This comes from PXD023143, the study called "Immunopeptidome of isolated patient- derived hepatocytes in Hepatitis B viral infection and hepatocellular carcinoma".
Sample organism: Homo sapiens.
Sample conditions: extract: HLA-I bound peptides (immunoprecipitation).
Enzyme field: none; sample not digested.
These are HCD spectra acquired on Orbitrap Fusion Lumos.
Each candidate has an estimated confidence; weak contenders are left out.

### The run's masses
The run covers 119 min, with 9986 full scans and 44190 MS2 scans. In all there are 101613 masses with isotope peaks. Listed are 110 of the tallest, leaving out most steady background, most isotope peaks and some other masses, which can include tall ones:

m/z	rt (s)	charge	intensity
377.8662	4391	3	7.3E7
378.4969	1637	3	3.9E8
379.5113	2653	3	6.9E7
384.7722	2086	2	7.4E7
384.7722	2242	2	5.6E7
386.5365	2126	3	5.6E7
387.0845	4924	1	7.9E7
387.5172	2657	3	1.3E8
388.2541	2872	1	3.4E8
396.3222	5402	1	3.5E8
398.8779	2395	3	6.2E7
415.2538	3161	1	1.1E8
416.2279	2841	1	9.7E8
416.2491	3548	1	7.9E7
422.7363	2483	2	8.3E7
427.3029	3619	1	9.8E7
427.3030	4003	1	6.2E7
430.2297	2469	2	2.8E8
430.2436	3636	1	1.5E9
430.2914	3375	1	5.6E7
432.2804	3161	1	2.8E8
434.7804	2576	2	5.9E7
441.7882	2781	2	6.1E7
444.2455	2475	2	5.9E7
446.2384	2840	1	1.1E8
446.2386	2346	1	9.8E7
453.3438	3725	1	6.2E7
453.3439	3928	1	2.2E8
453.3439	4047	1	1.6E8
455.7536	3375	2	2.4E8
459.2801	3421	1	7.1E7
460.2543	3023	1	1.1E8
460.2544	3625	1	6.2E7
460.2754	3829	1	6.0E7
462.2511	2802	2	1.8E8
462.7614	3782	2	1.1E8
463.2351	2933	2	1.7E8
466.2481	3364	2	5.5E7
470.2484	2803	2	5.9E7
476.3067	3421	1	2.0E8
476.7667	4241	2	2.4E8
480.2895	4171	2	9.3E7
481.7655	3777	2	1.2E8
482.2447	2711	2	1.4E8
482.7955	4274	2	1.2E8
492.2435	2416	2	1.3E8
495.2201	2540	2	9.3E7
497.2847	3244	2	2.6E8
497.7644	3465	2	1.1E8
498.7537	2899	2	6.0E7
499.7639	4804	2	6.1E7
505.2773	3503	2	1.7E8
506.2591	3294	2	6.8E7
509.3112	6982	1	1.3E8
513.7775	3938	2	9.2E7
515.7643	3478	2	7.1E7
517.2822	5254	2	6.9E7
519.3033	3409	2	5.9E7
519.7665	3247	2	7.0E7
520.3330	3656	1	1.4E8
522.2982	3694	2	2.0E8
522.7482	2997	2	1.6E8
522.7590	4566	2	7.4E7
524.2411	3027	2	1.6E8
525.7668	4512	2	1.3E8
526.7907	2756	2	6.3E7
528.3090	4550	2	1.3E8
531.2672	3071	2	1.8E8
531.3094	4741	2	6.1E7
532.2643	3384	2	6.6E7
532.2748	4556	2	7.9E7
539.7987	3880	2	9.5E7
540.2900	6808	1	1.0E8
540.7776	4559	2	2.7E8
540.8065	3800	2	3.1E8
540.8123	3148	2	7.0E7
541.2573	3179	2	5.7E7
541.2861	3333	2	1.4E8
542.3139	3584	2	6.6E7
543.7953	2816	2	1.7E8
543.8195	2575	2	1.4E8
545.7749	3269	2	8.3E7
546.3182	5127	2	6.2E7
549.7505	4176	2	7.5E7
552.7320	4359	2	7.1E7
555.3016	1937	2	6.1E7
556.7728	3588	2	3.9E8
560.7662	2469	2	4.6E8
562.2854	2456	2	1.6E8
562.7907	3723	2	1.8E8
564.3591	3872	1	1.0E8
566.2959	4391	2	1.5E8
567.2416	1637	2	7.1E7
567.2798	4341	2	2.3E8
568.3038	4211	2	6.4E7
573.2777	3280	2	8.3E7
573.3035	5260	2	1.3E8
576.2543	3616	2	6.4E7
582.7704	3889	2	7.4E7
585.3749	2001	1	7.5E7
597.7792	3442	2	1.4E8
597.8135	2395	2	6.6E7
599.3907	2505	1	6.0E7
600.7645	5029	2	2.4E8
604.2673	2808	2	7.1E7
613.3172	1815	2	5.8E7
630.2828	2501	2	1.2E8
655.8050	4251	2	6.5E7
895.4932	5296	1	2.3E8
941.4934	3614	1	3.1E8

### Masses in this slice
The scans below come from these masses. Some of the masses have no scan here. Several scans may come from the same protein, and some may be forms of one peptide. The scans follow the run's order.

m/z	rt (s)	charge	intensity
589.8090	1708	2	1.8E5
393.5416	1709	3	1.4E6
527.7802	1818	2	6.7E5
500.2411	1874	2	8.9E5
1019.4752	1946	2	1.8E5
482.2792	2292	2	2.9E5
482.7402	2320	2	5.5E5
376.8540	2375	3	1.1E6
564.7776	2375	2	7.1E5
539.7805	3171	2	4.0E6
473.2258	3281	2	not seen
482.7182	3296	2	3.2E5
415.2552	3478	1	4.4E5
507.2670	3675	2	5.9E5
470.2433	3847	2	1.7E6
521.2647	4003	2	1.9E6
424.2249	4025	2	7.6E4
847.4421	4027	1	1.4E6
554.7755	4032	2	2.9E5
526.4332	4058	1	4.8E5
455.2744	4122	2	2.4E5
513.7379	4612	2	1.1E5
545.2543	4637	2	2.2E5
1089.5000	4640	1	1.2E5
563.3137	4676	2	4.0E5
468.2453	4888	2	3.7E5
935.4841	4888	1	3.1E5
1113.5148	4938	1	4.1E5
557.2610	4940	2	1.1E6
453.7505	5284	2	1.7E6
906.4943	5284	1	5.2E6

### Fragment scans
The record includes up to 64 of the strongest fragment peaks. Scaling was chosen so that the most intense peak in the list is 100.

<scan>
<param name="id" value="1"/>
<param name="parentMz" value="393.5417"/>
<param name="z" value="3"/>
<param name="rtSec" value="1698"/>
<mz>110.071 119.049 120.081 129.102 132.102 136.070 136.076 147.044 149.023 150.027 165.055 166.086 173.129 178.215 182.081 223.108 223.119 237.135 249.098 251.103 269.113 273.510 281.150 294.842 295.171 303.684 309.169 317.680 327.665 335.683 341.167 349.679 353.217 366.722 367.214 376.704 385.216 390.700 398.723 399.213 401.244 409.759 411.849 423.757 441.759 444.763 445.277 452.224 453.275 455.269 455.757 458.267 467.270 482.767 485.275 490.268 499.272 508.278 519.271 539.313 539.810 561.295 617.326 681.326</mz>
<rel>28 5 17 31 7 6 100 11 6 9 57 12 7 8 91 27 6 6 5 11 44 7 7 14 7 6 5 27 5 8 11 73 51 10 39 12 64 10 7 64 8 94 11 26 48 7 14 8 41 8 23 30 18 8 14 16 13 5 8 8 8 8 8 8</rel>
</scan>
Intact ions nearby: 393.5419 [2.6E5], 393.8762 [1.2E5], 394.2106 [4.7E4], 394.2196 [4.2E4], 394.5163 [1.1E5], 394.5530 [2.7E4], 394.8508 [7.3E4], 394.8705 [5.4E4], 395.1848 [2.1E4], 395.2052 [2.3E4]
Proposed peptide: TRM[Oxidation]RHVISY - confident
Protein: Cytochrome b-c1 complex subunit 8 (UQCRQ, O14949)
Annotation: {"110.071": "immonium H", "136.076": "immonium Y", "182.081": "y1", "251.103": "y2-H2O", "269.113": "y2", "281.150": "b4²⁺", "341.167": "b5-NH3²⁺", "349.679": "b5²⁺", "390.700": "b6-NH3²⁺", "399.213": "b6²⁺", "452.224": "y7-H2O²⁺", "455.757": "b7²⁺", "490.268": "b8-H2O²⁺", "499.272": "b8²⁺", "561.295": "b4", "681.326": "b5-NH3"}

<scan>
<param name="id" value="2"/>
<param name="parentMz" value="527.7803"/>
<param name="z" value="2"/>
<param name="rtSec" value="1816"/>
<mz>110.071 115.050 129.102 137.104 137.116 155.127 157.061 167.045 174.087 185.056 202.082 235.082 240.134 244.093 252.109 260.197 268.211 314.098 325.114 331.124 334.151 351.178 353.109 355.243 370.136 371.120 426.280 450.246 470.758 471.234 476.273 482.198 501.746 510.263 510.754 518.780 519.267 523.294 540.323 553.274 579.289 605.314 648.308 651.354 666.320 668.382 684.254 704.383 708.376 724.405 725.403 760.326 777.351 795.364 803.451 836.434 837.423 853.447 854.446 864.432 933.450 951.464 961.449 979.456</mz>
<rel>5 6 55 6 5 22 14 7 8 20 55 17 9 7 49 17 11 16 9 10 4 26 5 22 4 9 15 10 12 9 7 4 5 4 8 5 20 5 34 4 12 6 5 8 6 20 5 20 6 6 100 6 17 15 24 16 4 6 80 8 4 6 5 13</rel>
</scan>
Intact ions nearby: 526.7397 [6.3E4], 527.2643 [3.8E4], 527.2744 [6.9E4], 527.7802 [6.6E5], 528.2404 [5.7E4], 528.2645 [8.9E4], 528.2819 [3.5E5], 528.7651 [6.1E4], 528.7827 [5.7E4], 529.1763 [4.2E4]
Proposed peptide: NHVVESEKL - confident
Protein: Tetratricopeptide repeat protein 39B (TTC39B, Q5VTQ0)
Annotation: {"110.071": "immonium H", "235.082": "b2-NH3", "252.109": "b2", "260.197": "y2", "334.151": "b3-NH3", "351.178": "b3", "450.246": "b4", "470.758": "y8²⁺", "476.273": "y4", "518.780": "precursor-H2O²⁺", "519.267": "precursor-NH3²⁺", "579.289": "b5", "605.314": "y5", "648.308": "b6-H2O", "666.320": "b6", "704.383": "y6", "777.351": "b7-H2O", "795.364": "b7", "803.451": "y7"}

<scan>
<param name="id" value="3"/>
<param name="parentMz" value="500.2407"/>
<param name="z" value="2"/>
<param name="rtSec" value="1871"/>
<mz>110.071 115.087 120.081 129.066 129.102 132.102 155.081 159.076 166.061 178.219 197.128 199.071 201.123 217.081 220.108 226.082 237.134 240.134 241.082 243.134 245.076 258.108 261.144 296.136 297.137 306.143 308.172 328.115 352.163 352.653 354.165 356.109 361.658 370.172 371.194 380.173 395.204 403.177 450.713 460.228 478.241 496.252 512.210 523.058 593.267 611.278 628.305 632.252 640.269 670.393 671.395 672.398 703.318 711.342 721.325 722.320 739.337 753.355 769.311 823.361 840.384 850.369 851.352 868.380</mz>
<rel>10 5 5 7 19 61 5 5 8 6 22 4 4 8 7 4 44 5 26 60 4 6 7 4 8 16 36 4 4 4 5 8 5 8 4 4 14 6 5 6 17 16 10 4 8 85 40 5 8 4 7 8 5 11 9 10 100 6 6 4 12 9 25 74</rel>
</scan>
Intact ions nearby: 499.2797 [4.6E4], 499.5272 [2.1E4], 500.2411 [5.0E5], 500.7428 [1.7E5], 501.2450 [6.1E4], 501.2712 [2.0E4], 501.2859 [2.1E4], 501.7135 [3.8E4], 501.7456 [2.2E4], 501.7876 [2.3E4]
Proposed peptide: VHASTDQEI - confident
Protein: Unconventional myosin-X (MYO10, Q9HD67)
Annotation: {"110.071": "immonium H", "132.102": "y1", "159.076": "internal AS", "199.071": "internal TD-H2O", "217.081": "internal TD", "237.134": "b2", "243.134": "y2-H2O", "258.108": "internal QE", "261.144": "y2", "296.136": "internal HAS", "297.137": "b6-H2O²⁺", "306.143": "b6²⁺", "308.172": "b3", "361.658": "b7-NH3²⁺", "370.172": "b7²⁺", "371.194": "y3-H2O", "395.204": "b4", "478.241": "b5-H2O", "496.252": "b5", "593.267": "b6-H2O", "611.278": "b6", "711.342": "a7", "721.325": "b7-H2O", "739.337": "b7", "840.384": "a8", "850.369": "b8-H2O", "851.352": "b8-NH3", "868.380": "b8"}

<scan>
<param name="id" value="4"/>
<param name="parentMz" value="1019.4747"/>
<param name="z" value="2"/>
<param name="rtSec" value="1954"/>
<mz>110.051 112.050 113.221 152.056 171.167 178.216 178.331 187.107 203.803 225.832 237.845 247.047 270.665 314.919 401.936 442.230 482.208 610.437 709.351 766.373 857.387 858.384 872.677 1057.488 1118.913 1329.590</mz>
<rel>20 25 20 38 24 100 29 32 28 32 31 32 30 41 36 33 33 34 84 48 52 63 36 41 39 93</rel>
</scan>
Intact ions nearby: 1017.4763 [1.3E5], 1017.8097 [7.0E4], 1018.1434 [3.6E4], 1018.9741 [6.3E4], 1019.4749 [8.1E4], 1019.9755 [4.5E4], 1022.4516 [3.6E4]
Proposed peptide: no confident match

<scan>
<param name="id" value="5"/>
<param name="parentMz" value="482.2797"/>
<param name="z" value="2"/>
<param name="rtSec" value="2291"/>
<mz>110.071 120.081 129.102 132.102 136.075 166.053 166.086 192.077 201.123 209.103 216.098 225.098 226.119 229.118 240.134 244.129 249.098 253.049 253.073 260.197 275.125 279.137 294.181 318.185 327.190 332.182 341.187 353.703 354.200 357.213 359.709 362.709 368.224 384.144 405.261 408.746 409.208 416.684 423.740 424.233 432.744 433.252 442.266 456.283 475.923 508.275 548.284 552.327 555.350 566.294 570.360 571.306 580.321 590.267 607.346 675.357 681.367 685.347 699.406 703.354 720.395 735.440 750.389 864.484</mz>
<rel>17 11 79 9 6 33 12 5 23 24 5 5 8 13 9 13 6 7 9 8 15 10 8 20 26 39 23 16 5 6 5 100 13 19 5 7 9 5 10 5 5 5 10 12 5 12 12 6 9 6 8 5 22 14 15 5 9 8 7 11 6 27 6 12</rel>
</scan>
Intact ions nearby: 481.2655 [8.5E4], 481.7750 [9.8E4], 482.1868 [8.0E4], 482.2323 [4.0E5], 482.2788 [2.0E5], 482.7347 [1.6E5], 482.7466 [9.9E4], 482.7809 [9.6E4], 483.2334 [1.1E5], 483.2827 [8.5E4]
Proposed peptide: VEKVVDKF - confident
Protein: Conserved oligomeric Golgi complex subunit 4 (COG4, Q9H9E3)
Annotation: {"120.081": "immonium F", "166.086": "y1", "201.123": "a2", "229.118": "b2", "294.181": "y2", "357.213": "b3", "359.709": "y6-NH3²⁺", "368.224": "y6²⁺", "409.208": "y3", "423.740": "y7-H2O²⁺", "424.233": "y7-NH3²⁺", "432.744": "y7²⁺", "442.266": "internal KVVD", "456.283": "b4", "508.275": "y4", "555.350": "b5", "607.346": "y5", "735.440": "y6", "864.484": "y7"}

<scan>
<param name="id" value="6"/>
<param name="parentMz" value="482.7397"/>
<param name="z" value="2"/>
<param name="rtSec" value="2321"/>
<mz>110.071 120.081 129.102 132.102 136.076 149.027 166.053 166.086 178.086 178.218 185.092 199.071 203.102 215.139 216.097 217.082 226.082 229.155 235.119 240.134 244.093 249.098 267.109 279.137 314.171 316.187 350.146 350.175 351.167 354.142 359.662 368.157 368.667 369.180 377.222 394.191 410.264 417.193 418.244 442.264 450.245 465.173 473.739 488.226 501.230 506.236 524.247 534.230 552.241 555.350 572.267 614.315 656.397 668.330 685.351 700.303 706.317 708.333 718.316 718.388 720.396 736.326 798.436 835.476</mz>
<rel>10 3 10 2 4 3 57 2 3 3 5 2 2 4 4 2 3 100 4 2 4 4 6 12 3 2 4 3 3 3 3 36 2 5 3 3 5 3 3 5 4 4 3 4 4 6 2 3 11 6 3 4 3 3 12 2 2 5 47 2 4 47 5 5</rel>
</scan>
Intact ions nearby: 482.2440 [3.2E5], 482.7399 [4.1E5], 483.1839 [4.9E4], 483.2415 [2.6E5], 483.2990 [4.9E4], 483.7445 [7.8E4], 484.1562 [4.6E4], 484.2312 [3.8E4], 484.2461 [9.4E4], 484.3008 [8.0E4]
Proposed peptide: TEHPSPSPL - confident
Protein: Heterogeneous nuclear ribonucleoproteins C1/C2 (HNRNPC, P07910)
Annotation: {"110.071": "immonium H", "132.102": "y1", "185.092": "internal PS", "203.102": "a2", "229.155": "y2", "235.119": "internal HP", "249.098": "internal EH-H2O", "267.109": "internal EH", "316.187": "y3", "350.146": "b3-H2O", "359.662": "b7-H2O²⁺", "368.157": "b3", "368.667": "b7²⁺", "369.180": "internal PSPS", "417.193": "b8²⁺", "473.739": "precursor-H2O²⁺", "524.247": "a5", "534.230": "b5-H2O", "552.241": "b5", "708.333": "a7", "718.316": "b7-H2O", "736.326": "b7"}
Probable second peptide in the scan: NEKEIALM[Oxidation]/2 at m/z 482.24, with y1 166.053, b2 244.093, y2 279.137, y3 350.175, b4 501.230, b5 614.315, b6 685.351, y6 720.396, b7 798.436

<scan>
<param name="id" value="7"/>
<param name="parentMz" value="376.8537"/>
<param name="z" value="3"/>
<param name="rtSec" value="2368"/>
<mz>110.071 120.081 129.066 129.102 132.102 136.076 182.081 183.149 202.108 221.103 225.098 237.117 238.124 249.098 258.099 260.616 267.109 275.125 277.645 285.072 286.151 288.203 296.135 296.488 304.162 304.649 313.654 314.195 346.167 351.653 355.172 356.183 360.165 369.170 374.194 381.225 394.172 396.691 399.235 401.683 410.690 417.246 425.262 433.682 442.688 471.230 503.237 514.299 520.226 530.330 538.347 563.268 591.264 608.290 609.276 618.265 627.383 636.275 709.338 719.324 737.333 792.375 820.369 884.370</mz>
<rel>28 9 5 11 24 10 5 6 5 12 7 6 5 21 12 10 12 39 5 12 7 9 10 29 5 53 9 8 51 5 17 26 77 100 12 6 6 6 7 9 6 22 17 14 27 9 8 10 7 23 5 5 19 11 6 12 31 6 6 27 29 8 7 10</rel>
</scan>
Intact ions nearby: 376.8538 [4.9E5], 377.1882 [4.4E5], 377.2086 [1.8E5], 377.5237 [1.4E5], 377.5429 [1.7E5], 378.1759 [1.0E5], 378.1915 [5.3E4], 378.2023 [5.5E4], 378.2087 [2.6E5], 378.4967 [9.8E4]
Proposed peptide: EHDRAQM[Oxidation]LL - confident
Protein: Coiled-coil domain-containing protein 88B (CCDC88B, A6NC98)
Annotation: {"110.071": "immonium H", "132.102": "y1", "249.098": "b2-H2O", "260.616": "b4-H2O²⁺", "267.109": "b2", "296.135": "b5-H2O²⁺", "360.165": "b6-H2O²⁺", "369.170": "b6²⁺", "433.682": "b7-H2O²⁺", "442.688": "b7²⁺", "471.230": "internal DRAQ", "520.226": "b4-H2O", "591.264": "b5-H2O", "609.276": "b5", "709.338": "a6", "719.324": "b6-H2O", "737.333": "b6", "820.369": "b7-CH4SO", "884.370": "b7"}
Probable second peptide in the scan: HHVEPLERL/3 at m/z 377.21, with b2 275.125, y2 288.203, b3 374.194, y3 417.246, b4 503.237, y4 530.330, y5 627.383

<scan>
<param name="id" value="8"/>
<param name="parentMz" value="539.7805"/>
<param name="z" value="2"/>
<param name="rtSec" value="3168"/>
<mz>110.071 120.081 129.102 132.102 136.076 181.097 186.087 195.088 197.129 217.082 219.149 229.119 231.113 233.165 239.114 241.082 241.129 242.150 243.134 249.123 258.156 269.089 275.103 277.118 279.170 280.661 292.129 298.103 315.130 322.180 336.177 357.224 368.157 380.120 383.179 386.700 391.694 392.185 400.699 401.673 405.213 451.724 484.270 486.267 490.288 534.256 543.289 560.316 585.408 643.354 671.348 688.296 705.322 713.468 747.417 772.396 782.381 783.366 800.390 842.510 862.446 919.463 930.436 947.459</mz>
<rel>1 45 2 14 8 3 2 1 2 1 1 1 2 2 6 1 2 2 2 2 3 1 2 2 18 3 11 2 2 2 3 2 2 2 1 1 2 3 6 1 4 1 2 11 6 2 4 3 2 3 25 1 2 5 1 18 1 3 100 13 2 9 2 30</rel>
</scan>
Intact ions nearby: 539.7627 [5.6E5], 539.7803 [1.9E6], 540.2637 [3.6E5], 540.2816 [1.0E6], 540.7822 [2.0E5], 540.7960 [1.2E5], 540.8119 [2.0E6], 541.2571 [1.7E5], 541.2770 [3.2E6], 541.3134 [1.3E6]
Proposed peptide: TRVEGQEFI - confident
Protein: Unconventional myosin-X (MYO10, Q9HD67)
Annotation: {"120.081": "immonium F", "132.102": "y1", "186.087": "internal GQ", "229.119": "internal VE", "241.129": "b2-NH3", "249.123": "internal EF-CO", "258.156": "b2", "277.118": "internal EF", "279.170": "y2", "315.130": "internal EGQ", "336.177": "b6²⁺", "357.224": "b3", "391.694": "b7-H2O²⁺", "392.185": "b7-NH3²⁺", "400.699": "b7²⁺", "486.267": "b4", "543.289": "b5", "643.354": "a6", "671.348": "b6", "772.396": "a7", "782.381": "b7-H2O", "783.366": "b7-NH3", "800.390": "b7", "919.463": "a8", "930.436": "b8-NH3", "947.459": "b8"}

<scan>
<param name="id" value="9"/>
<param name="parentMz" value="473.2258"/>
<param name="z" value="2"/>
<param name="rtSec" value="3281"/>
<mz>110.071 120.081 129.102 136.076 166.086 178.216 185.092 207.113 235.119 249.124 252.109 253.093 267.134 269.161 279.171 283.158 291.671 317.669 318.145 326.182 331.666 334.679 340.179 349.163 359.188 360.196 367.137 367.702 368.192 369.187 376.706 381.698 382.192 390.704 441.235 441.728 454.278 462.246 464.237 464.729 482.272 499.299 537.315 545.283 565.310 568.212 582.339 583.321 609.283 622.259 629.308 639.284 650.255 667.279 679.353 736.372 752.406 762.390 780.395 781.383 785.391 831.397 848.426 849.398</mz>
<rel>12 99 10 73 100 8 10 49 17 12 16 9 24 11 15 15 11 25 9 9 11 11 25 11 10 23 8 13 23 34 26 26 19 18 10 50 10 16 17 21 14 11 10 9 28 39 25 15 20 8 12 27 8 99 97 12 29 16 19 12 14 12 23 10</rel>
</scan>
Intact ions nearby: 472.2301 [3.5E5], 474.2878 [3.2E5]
Proposed peptide: NHDSGGVIF - confident
Protein: Adenylate cyclase type 9 (ADCY9, O60503)
Annotation: {"110.071": "immonium H", "120.081": "immonium F", "166.086": "y1", "252.109": "b2", "279.171": "y2", "367.137": "b3", "568.212": "b6", "639.284": "a7", "650.255": "b7-NH3", "667.279": "b7", "831.397": "y8"}

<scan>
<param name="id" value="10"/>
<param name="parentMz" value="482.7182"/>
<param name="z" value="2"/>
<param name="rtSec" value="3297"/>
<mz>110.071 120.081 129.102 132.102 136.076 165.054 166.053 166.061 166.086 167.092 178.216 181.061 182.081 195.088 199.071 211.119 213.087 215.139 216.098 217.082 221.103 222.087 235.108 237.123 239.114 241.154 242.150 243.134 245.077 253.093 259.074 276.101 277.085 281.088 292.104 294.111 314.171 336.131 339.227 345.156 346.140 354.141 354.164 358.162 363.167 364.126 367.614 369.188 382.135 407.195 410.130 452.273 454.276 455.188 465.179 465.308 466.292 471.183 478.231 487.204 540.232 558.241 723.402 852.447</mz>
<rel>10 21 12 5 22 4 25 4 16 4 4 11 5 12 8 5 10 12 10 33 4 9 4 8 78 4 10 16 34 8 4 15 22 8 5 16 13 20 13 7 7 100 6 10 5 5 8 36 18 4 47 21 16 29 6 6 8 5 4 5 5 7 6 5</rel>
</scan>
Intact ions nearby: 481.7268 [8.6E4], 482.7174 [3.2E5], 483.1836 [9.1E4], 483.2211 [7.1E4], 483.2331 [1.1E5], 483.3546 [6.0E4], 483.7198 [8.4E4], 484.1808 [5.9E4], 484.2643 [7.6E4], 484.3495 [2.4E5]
Proposed peptide: DELEALQM[Oxidation] - confident
Protein: DENN domain-containing protein 10 (DENND10, Q8TCE6) (or a close relative)
Annotation: {"166.053": "y1", "217.082": "a2", "245.077": "b2", "276.101": "y2-H2O", "277.085": "y2-NH3", "294.111": "y2", "358.162": "b3", "407.195": "y3", "478.231": "y4", "487.204": "b4", "540.232": "b5-H2O", "558.241": "b5"}

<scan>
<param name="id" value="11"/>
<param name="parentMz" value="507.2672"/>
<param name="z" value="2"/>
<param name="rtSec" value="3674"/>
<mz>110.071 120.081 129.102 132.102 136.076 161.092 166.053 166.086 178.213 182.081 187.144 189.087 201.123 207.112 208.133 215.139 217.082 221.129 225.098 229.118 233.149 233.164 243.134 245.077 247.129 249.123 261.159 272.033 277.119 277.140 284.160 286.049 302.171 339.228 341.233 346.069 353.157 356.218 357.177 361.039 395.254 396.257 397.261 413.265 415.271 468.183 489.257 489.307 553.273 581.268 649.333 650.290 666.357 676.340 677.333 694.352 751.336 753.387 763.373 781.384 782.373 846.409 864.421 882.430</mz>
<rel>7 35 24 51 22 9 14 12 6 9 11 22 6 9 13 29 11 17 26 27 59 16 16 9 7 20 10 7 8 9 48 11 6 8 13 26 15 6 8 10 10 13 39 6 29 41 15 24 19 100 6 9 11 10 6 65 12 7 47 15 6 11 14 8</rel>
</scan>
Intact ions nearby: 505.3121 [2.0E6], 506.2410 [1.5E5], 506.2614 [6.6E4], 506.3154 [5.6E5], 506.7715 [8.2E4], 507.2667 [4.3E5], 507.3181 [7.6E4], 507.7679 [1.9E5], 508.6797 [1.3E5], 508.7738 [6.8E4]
Proposed peptide: SHQDILSTI - confident
Protein: Replication factor C subunit 5 (RFC5, P40937)
Annotation: {"110.071": "immonium H", "132.102": "y1", "161.092": "internal ST-CO", "189.087": "internal ST", "201.123": "internal LS", "215.139": "y2-H2O", "225.098": "b2", "229.118": "internal DI", "233.149": "y2", "302.171": "y3-H2O", "353.157": "b3", "357.177": "internal QDI", "468.183": "b4", "553.273": "a5", "581.268": "b5", "666.357": "a6", "676.340": "b6-H2O", "694.352": "b6", "753.387": "a7", "763.373": "b7-H2O", "781.384": "b7", "864.421": "b8-H2O", "882.430": "b8"}

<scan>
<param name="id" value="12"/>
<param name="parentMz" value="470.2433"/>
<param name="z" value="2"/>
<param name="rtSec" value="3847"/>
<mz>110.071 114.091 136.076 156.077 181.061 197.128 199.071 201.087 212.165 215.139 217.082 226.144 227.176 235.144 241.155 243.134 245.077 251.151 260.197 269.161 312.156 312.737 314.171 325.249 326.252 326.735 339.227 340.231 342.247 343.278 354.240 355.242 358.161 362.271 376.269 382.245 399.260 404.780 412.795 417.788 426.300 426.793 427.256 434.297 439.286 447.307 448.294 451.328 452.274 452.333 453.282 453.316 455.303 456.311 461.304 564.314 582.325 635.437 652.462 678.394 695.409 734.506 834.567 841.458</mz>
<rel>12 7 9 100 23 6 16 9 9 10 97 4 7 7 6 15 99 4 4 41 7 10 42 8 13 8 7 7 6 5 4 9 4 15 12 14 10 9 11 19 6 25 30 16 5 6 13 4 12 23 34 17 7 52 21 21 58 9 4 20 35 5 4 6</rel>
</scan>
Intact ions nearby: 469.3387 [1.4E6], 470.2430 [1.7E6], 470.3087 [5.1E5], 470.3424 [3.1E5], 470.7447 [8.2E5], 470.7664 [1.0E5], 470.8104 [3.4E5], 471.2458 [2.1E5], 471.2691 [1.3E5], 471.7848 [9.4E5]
Proposed peptide: DEIEALIH - confident
Protein: Unconventional myosin-X (MYO10, Q9HD67)
Annotation: {"110.071": "immonium H", "156.077": "y1", "201.087": "internal EA", "215.139": "internal EI-CO", "217.082": "a2", "227.176": "internal LI", "243.134": "internal EI", "245.077": "b2", "251.151": "y2-H2O", "269.161": "y2", "314.171": "internal IEA", "358.161": "b3", "382.245": "y3", "427.256": "internal IEAL", "453.282": "y4", "564.314": "y5-H2O", "582.325": "y5", "695.409": "y6"}

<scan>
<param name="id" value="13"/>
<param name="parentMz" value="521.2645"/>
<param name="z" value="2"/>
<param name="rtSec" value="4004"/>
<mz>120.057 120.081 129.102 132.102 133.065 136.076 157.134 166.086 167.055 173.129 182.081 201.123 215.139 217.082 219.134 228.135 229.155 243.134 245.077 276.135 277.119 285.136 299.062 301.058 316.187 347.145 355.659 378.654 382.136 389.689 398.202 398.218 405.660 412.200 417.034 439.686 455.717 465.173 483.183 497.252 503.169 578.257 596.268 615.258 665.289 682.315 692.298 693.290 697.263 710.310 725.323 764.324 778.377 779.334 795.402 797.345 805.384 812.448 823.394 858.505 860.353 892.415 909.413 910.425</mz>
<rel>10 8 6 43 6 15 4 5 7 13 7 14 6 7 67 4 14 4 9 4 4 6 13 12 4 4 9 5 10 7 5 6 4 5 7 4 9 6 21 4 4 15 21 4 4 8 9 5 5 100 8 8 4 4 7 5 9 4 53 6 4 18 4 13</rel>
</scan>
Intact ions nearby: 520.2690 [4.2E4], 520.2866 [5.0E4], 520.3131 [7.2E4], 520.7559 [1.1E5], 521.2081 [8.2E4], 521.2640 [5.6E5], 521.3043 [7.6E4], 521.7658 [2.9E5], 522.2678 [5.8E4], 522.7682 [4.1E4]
Proposed peptide: DEHTINISL - confident
Protein: Prolow-density lipoprotein receptor-related protein 1 (LRP1, Q07954)
Annotation: {"132.102": "y1", "201.123": "y2-H2O", "215.139": "internal TI", "217.082": "a2", "219.134": "y2", "228.135": "internal IN", "245.077": "b2", "347.145": "b6-NH3²⁺", "355.659": "b6²⁺", "382.136": "b3", "412.200": "b7²⁺", "455.717": "b8²⁺", "465.173": "b4-H2O", "483.183": "b4", "578.257": "b5-H2O", "596.268": "b5", "682.315": "a6", "692.298": "b6-H2O", "693.290": "b6-NH3", "710.310": "b6", "795.402": "a7", "805.384": "b7-H2O", "823.394": "b7", "892.415": "b8-H2O", "910.425": "b8"}

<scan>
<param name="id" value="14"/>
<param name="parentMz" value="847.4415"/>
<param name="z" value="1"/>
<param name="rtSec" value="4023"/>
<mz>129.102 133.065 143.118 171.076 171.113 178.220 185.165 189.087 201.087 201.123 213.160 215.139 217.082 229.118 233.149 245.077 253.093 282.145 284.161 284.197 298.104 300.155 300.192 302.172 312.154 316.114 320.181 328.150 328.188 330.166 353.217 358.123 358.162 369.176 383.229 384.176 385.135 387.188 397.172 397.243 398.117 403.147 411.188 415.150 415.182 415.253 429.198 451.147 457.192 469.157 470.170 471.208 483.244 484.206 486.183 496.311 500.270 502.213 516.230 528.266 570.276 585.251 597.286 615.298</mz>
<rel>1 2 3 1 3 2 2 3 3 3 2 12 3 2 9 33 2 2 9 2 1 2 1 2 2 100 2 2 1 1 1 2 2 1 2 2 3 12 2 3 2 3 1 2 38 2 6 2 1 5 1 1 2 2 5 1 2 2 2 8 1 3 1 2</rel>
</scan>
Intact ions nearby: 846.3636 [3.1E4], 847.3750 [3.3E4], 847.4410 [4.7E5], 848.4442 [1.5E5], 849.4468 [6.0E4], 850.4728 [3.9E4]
Proposed peptide: DEAVLSTI - confident
Protein: GTPase IMAP family member 8 (GIMAP8, Q8ND71)
Annotation: {"143.118": "internal AV-CO", "171.076": "internal ST-H2O", "171.113": "internal AV", "185.165": "internal VL-CO", "189.087": "internal ST", "201.087": "internal EA", "201.123": "internal LS", "213.160": "internal VL", "215.139": "y2-H2O", "217.082": "a2", "233.149": "y2", "245.077": "b2", "282.145": "internal EAV-H2O", "284.197": "internal AVL", "300.155": "internal EAV", "300.192": "internal VLS", "302.172": "y3-H2O", "316.114": "b3", "320.181": "y3", "387.188": "a4", "397.172": "b4-H2O", "415.182": "b4", "415.253": "y4-H2O", "500.270": "a5", "528.266": "b5", "597.286": "b6-H2O", "615.298": "b6"}

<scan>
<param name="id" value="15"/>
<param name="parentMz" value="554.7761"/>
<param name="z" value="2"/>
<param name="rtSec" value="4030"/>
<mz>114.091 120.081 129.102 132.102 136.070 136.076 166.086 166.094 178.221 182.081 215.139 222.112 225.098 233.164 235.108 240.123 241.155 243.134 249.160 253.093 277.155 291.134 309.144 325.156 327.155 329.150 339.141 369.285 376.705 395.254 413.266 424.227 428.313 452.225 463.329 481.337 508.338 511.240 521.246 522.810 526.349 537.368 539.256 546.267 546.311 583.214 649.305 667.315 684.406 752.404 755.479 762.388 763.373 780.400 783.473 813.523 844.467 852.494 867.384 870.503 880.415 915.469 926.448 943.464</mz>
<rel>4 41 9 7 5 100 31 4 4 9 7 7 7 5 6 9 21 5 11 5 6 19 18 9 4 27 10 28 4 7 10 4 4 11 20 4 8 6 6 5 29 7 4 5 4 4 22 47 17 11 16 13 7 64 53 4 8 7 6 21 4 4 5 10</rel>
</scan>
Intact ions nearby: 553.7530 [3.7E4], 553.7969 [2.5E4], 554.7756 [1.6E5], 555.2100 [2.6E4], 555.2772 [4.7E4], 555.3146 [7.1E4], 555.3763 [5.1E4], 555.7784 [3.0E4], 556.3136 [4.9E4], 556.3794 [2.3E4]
Proposed peptide: SHNLSQLYF - confident
Protein: Monocarboxylate transporter 6 (SLC16A5, O15375)
Annotation: {"120.081": "immonium F", "136.076": "immonium Y", "166.086": "y1", "225.098": "b2", "249.160": "internal LY-CO", "277.155": "internal LY", "325.156": "b6-H2O²⁺", "329.150": "y2", "339.141": "b3", "424.227": "y3-H2O", "452.225": "b4", "521.246": "b5-H2O", "539.256": "b5", "546.267": "precursor-NH3²⁺", "649.305": "b6-H2O", "667.315": "b6", "752.404": "y6-H2O", "762.388": "b7-H2O", "763.373": "b7-NH3", "780.400": "b7", "915.469": "a8", "943.464": "b8"}

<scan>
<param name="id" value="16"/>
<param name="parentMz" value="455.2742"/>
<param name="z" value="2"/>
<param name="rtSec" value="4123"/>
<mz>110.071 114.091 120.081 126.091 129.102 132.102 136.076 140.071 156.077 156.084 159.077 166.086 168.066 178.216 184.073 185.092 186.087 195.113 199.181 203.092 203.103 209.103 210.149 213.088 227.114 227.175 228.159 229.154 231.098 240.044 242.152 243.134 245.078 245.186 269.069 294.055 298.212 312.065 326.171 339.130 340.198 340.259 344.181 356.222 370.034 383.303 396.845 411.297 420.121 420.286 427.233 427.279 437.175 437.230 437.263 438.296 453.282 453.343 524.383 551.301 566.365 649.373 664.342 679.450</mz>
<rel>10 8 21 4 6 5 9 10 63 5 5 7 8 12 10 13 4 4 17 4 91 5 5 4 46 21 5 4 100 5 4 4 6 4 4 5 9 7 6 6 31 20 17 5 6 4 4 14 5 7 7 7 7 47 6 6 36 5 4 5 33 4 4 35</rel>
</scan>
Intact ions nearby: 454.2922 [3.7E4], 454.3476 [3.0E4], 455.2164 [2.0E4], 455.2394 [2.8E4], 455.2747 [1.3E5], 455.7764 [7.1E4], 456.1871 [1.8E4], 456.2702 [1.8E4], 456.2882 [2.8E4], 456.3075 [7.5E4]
Proposed peptide: TELLILAH - confident
Protein: Spatacsin (SPG11, Q96JI7)
Annotation: {"110.071": "immonium H", "156.077": "y1", "199.181": "internal LL-CO", "203.103": "a2", "209.103": "y2-H2O", "213.088": "b2-H2O", "227.114": "y2", "227.175": "internal LL", "231.098": "b2", "243.134": "internal EL", "298.212": "internal ILA", "326.171": "b3-H2O", "340.198": "y3", "340.259": "internal LLI", "344.181": "b3", "411.297": "internal LILA", "453.282": "y4", "453.343": "internal LLIL", "566.365": "y5", "679.450": "y6"}

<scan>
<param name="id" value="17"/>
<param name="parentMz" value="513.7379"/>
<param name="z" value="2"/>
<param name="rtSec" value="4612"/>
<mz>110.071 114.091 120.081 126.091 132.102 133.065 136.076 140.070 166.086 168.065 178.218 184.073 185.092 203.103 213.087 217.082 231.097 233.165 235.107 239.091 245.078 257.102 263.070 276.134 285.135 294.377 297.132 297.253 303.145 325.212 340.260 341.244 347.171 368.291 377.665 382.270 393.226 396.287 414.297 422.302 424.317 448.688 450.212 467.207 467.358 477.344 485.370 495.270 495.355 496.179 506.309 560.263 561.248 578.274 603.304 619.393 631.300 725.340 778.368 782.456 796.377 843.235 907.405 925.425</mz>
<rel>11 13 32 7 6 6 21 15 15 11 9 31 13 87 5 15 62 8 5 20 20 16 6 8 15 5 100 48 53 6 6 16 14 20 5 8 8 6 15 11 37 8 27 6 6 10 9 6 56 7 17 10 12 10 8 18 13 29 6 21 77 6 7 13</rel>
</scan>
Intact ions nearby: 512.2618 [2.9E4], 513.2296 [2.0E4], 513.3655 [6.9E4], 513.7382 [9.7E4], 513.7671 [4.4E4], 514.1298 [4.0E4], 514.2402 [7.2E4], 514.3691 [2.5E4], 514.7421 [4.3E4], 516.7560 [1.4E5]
Proposed peptide: TEAFQFHF - confident
Protein: D-3-phosphoglycerate dehydrogenase (PHGDH, O43175)
Annotation: {"110.071": "immonium H", "120.081": "immonium F", "166.086": "y1", "203.103": "a2", "213.087": "b2-H2O", "231.097": "b2", "285.135": "y2-H2O", "303.145": "y2", "347.171": "internal AFQ", "450.212": "y3", "560.263": "y4-H2O", "561.248": "y4-NH3", "578.274": "y4", "725.340": "y5", "796.377": "y6", "907.405": "y7-H2O", "925.425": "y7"}
Probable second peptide in the scan: DEYLLARF/2 at m/z 513.77, with b2 245.078, y3 393.226, y4 506.309, y5 619.393, y6 782.456

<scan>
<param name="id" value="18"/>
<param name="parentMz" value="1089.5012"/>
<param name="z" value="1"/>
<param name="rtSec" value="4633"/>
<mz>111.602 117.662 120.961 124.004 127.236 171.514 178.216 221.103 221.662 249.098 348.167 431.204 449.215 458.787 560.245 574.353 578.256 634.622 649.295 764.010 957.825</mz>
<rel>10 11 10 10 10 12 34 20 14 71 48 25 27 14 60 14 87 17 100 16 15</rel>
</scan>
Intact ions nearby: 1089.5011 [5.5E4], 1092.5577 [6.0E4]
Proposed peptide: [Gln->pyro-Glu]-QHVTEAFQF - confident
Protein: D-3-phosphoglycerate dehydrogenase (PHGDH, O43175)
Annotation: {"221.103": "a2", "249.098": "b2", "348.167": "b3", "431.204": "b4-H2O", "449.215": "b4", "560.245": "b5-H2O", "578.256": "b5", "649.295": "b6"}

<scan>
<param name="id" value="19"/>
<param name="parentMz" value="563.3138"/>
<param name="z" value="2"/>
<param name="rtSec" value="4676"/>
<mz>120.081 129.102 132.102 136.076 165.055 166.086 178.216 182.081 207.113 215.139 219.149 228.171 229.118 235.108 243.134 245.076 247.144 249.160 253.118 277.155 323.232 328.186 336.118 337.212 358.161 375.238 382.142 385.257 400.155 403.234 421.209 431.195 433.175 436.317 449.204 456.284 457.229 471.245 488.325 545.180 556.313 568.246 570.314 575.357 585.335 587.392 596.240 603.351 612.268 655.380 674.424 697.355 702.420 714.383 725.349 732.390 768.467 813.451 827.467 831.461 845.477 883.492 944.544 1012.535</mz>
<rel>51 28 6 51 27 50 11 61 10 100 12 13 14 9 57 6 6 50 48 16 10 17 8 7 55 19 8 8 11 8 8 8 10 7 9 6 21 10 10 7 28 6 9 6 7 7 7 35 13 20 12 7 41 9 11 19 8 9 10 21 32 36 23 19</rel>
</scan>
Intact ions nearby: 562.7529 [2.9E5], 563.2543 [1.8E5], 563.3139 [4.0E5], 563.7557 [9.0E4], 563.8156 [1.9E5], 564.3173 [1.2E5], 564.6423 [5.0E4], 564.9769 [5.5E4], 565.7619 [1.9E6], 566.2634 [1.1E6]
Proposed peptide: IEDLVKFVY - confident
Protein: Kelch-like protein 8 (KLHL8, Q9P2G9)
Annotation: {"120.081": "immonium F", "136.076": "immonium Y", "182.081": "y1", "215.139": "a2", "219.149": "internal FV-CO", "228.171": "internal VK", "229.118": "internal DL", "243.134": "b2", "245.076": "internal ED", "247.144": "internal FV", "328.186": "internal DLV", "358.161": "b3", "375.238": "internal VKF", "456.284": "internal DLVK", "457.229": "internal EDLV", "471.245": "b4", "488.325": "internal LVKF", "556.313": "y4", "570.314": "b5", "655.380": "y5", "768.467": "y6", "827.467": "b7-H2O", "845.477": "b7", "883.492": "y7", "944.544": "b8", "1012.535": "y8"}

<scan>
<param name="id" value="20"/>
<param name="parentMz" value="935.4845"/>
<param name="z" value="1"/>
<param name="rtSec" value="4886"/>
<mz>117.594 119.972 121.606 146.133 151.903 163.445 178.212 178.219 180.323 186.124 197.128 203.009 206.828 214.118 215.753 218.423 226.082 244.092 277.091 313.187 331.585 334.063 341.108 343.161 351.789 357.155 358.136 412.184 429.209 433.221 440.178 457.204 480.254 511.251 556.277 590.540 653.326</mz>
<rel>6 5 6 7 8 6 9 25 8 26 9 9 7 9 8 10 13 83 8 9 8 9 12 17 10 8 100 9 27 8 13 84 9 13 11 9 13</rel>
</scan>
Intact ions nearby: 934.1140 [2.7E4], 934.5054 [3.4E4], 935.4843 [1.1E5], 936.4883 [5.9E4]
Proposed peptide: NENVVTLF - confident
Protein: Tetratricopeptide repeat protein 39B (TTC39B, Q5VTQ0)
Annotation: {"186.124": "internal NV-CO", "214.118": "internal NV", "244.092": "b2", "313.187": "internal NVV", "343.161": "internal ENV", "358.136": "b3", "429.209": "a4", "440.178": "b4-NH3", "457.204": "b4", "556.277": "b5"}

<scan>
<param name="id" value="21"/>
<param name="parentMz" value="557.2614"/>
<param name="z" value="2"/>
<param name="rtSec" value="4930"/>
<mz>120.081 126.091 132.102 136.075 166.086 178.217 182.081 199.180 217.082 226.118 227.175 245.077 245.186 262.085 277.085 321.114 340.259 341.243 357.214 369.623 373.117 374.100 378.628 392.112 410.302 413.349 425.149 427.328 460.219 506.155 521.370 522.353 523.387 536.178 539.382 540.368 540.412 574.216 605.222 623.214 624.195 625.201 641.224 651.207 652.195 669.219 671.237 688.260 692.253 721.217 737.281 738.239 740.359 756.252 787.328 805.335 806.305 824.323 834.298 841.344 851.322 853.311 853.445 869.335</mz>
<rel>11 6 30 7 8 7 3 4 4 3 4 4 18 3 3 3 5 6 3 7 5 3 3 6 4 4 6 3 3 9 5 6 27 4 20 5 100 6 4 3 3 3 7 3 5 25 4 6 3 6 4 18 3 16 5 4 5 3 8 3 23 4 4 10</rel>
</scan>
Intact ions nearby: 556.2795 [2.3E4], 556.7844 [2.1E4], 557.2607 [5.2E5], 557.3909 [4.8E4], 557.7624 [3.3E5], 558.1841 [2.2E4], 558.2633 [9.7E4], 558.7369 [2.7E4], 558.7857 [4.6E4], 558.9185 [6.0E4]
Proposed peptide: DEM[Oxidation]NYSLIL - confident
Protein: Glutamate--cysteine ligase catalytic subunit (GCLC, P48506)
Annotation: {"132.102": "y1", "136.075": "immonium Y", "217.082": "a2", "227.175": "y2-H2O", "245.077": "b2", "245.186": "y2", "340.259": "y3-H2O", "374.100": "b3-H2O", "392.112": "b3", "425.149": "internal M[Oxidation]NY", "506.155": "b4", "605.222": "b5-CH4SO", "641.224": "a5", "651.207": "b5-H2O", "652.195": "b5-NH3", "669.219": "b5", "692.253": "b6-CH4SO", "738.239": "b6-H2O", "756.252": "b6", "805.335": "b7-CH4SO", "841.344": "a7", "851.322": "b7-H2O", "869.335": "b7"}

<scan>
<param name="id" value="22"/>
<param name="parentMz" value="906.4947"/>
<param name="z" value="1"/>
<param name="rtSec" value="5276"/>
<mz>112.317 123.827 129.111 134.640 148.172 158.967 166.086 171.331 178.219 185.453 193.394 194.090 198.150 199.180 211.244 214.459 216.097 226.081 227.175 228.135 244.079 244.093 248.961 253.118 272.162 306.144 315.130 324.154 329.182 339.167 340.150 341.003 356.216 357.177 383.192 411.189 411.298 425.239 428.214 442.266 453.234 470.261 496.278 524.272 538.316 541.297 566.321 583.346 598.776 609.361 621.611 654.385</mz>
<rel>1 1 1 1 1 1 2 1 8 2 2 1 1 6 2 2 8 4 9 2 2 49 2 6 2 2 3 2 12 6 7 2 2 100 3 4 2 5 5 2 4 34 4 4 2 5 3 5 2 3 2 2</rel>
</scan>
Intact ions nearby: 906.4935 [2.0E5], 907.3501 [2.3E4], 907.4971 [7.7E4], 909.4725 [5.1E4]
Proposed peptide: NELLIASF - confident
Protein: Retinoic acid receptor RXR-alpha (RXRA, P19793) (or a close relative)
Annotation: {"166.086": "y1", "199.180": "internal LL-CO", "216.097": "a2", "227.175": "internal LL", "244.093": "b2", "253.118": "y2", "272.162": "internal IAS", "306.144": "y3-H2O", "324.154": "y3", "329.182": "a3", "356.216": "internal ELL", "357.177": "b3", "411.298": "internal LLIA", "442.266": "a4", "453.234": "b4-NH3", "470.261": "b4", "566.321": "b5-NH3", "583.346": "b5", "654.385": "b6"}

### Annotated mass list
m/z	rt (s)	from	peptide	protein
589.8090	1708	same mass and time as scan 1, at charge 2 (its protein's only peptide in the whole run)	TRM[Oxidation]RHVISY	UQCRQ (rests on one peptide)
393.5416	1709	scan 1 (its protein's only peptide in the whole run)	TRM[Oxidation]RHVISY	UQCRQ (rests on one peptide)
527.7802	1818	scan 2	NHVVESEKL	TTC39B
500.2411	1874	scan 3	VHASTDQEI	MYO10
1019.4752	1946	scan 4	unassigned	-
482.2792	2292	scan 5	VEKVVDKF	COG4
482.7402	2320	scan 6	TEHPSPSPL	HNRNPC
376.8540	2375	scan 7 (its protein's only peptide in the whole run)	EHDRAQM[Oxidation]LL	CCDC88B (rests on one peptide)
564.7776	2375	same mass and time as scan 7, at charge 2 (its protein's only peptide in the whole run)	EHDRAQM[Oxidation]LL	CCDC88B (rests on one peptide)
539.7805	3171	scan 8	TRVEGQEFI	MYO10
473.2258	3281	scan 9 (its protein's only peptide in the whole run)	NHDSGGVIF	ADCY9 (rests on one peptide)
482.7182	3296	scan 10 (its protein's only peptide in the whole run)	DELEALQM[Oxidation]	DENND10 (or a close relative) (rests on one peptide)
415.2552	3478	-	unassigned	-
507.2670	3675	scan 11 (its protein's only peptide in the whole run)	SHQDILSTI	RFC5 (rests on one peptide)
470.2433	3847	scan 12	DEIEALIH	MYO10
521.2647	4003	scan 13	DEHTINISL	LRP1
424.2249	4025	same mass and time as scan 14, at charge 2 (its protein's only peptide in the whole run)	DEAVLSTI	GIMAP8 (rests on one peptide)
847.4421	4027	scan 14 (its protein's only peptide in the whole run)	DEAVLSTI	GIMAP8 (rests on one peptide)
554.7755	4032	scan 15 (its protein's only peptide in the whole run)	SHNLSQLYF	SLC16A5 (rests on one peptide)
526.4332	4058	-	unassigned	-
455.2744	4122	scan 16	TELLILAH	SPG11
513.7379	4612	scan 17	TEAFQFHF	PHGDH
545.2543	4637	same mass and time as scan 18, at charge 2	[Gln->pyro-Glu]-QHVTEAFQF	PHGDH
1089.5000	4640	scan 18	[Gln->pyro-Glu]-QHVTEAFQF	PHGDH
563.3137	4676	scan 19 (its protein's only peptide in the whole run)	IEDLVKFVY	KLHL8 (rests on one peptide)
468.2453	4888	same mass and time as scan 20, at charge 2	NENVVTLF	TTC39B
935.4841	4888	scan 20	NENVVTLF	TTC39B
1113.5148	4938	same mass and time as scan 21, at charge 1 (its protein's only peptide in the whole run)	DEM[Oxidation]NYSLIL	GCLC (rests on one peptide)
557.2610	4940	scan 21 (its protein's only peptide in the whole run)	DEM[Oxidation]NYSLIL	GCLC (rests on one peptide)
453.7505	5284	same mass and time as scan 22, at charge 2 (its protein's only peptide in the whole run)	NELLIASF	RXRA (or a close relative) (rests on one peptide)
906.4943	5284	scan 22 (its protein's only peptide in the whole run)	NELLIASF	RXRA (or a close relative) (rests on one peptide)

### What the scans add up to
- Scans 2 and 20: 2 peptides of Tetratricopeptide repeat protein 39B (TTC39B, Q5VTQ0). These scans cover residues 488-495 and 609-617 of its 682 residues.
- Scans 3, 8 and 12: 3 peptides of Unconventional myosin-X (MYO10, Q9HD67). These scans cover residues 1308-1316, 1386-1394 and 1689-1696 of its 2058 residues.
- Scans 17 and 18: 2 peptides of D-3-phosphoglycerate dehydrogenase (PHGDH, O43175). These scans cover residues 523-533 of its 533 residues.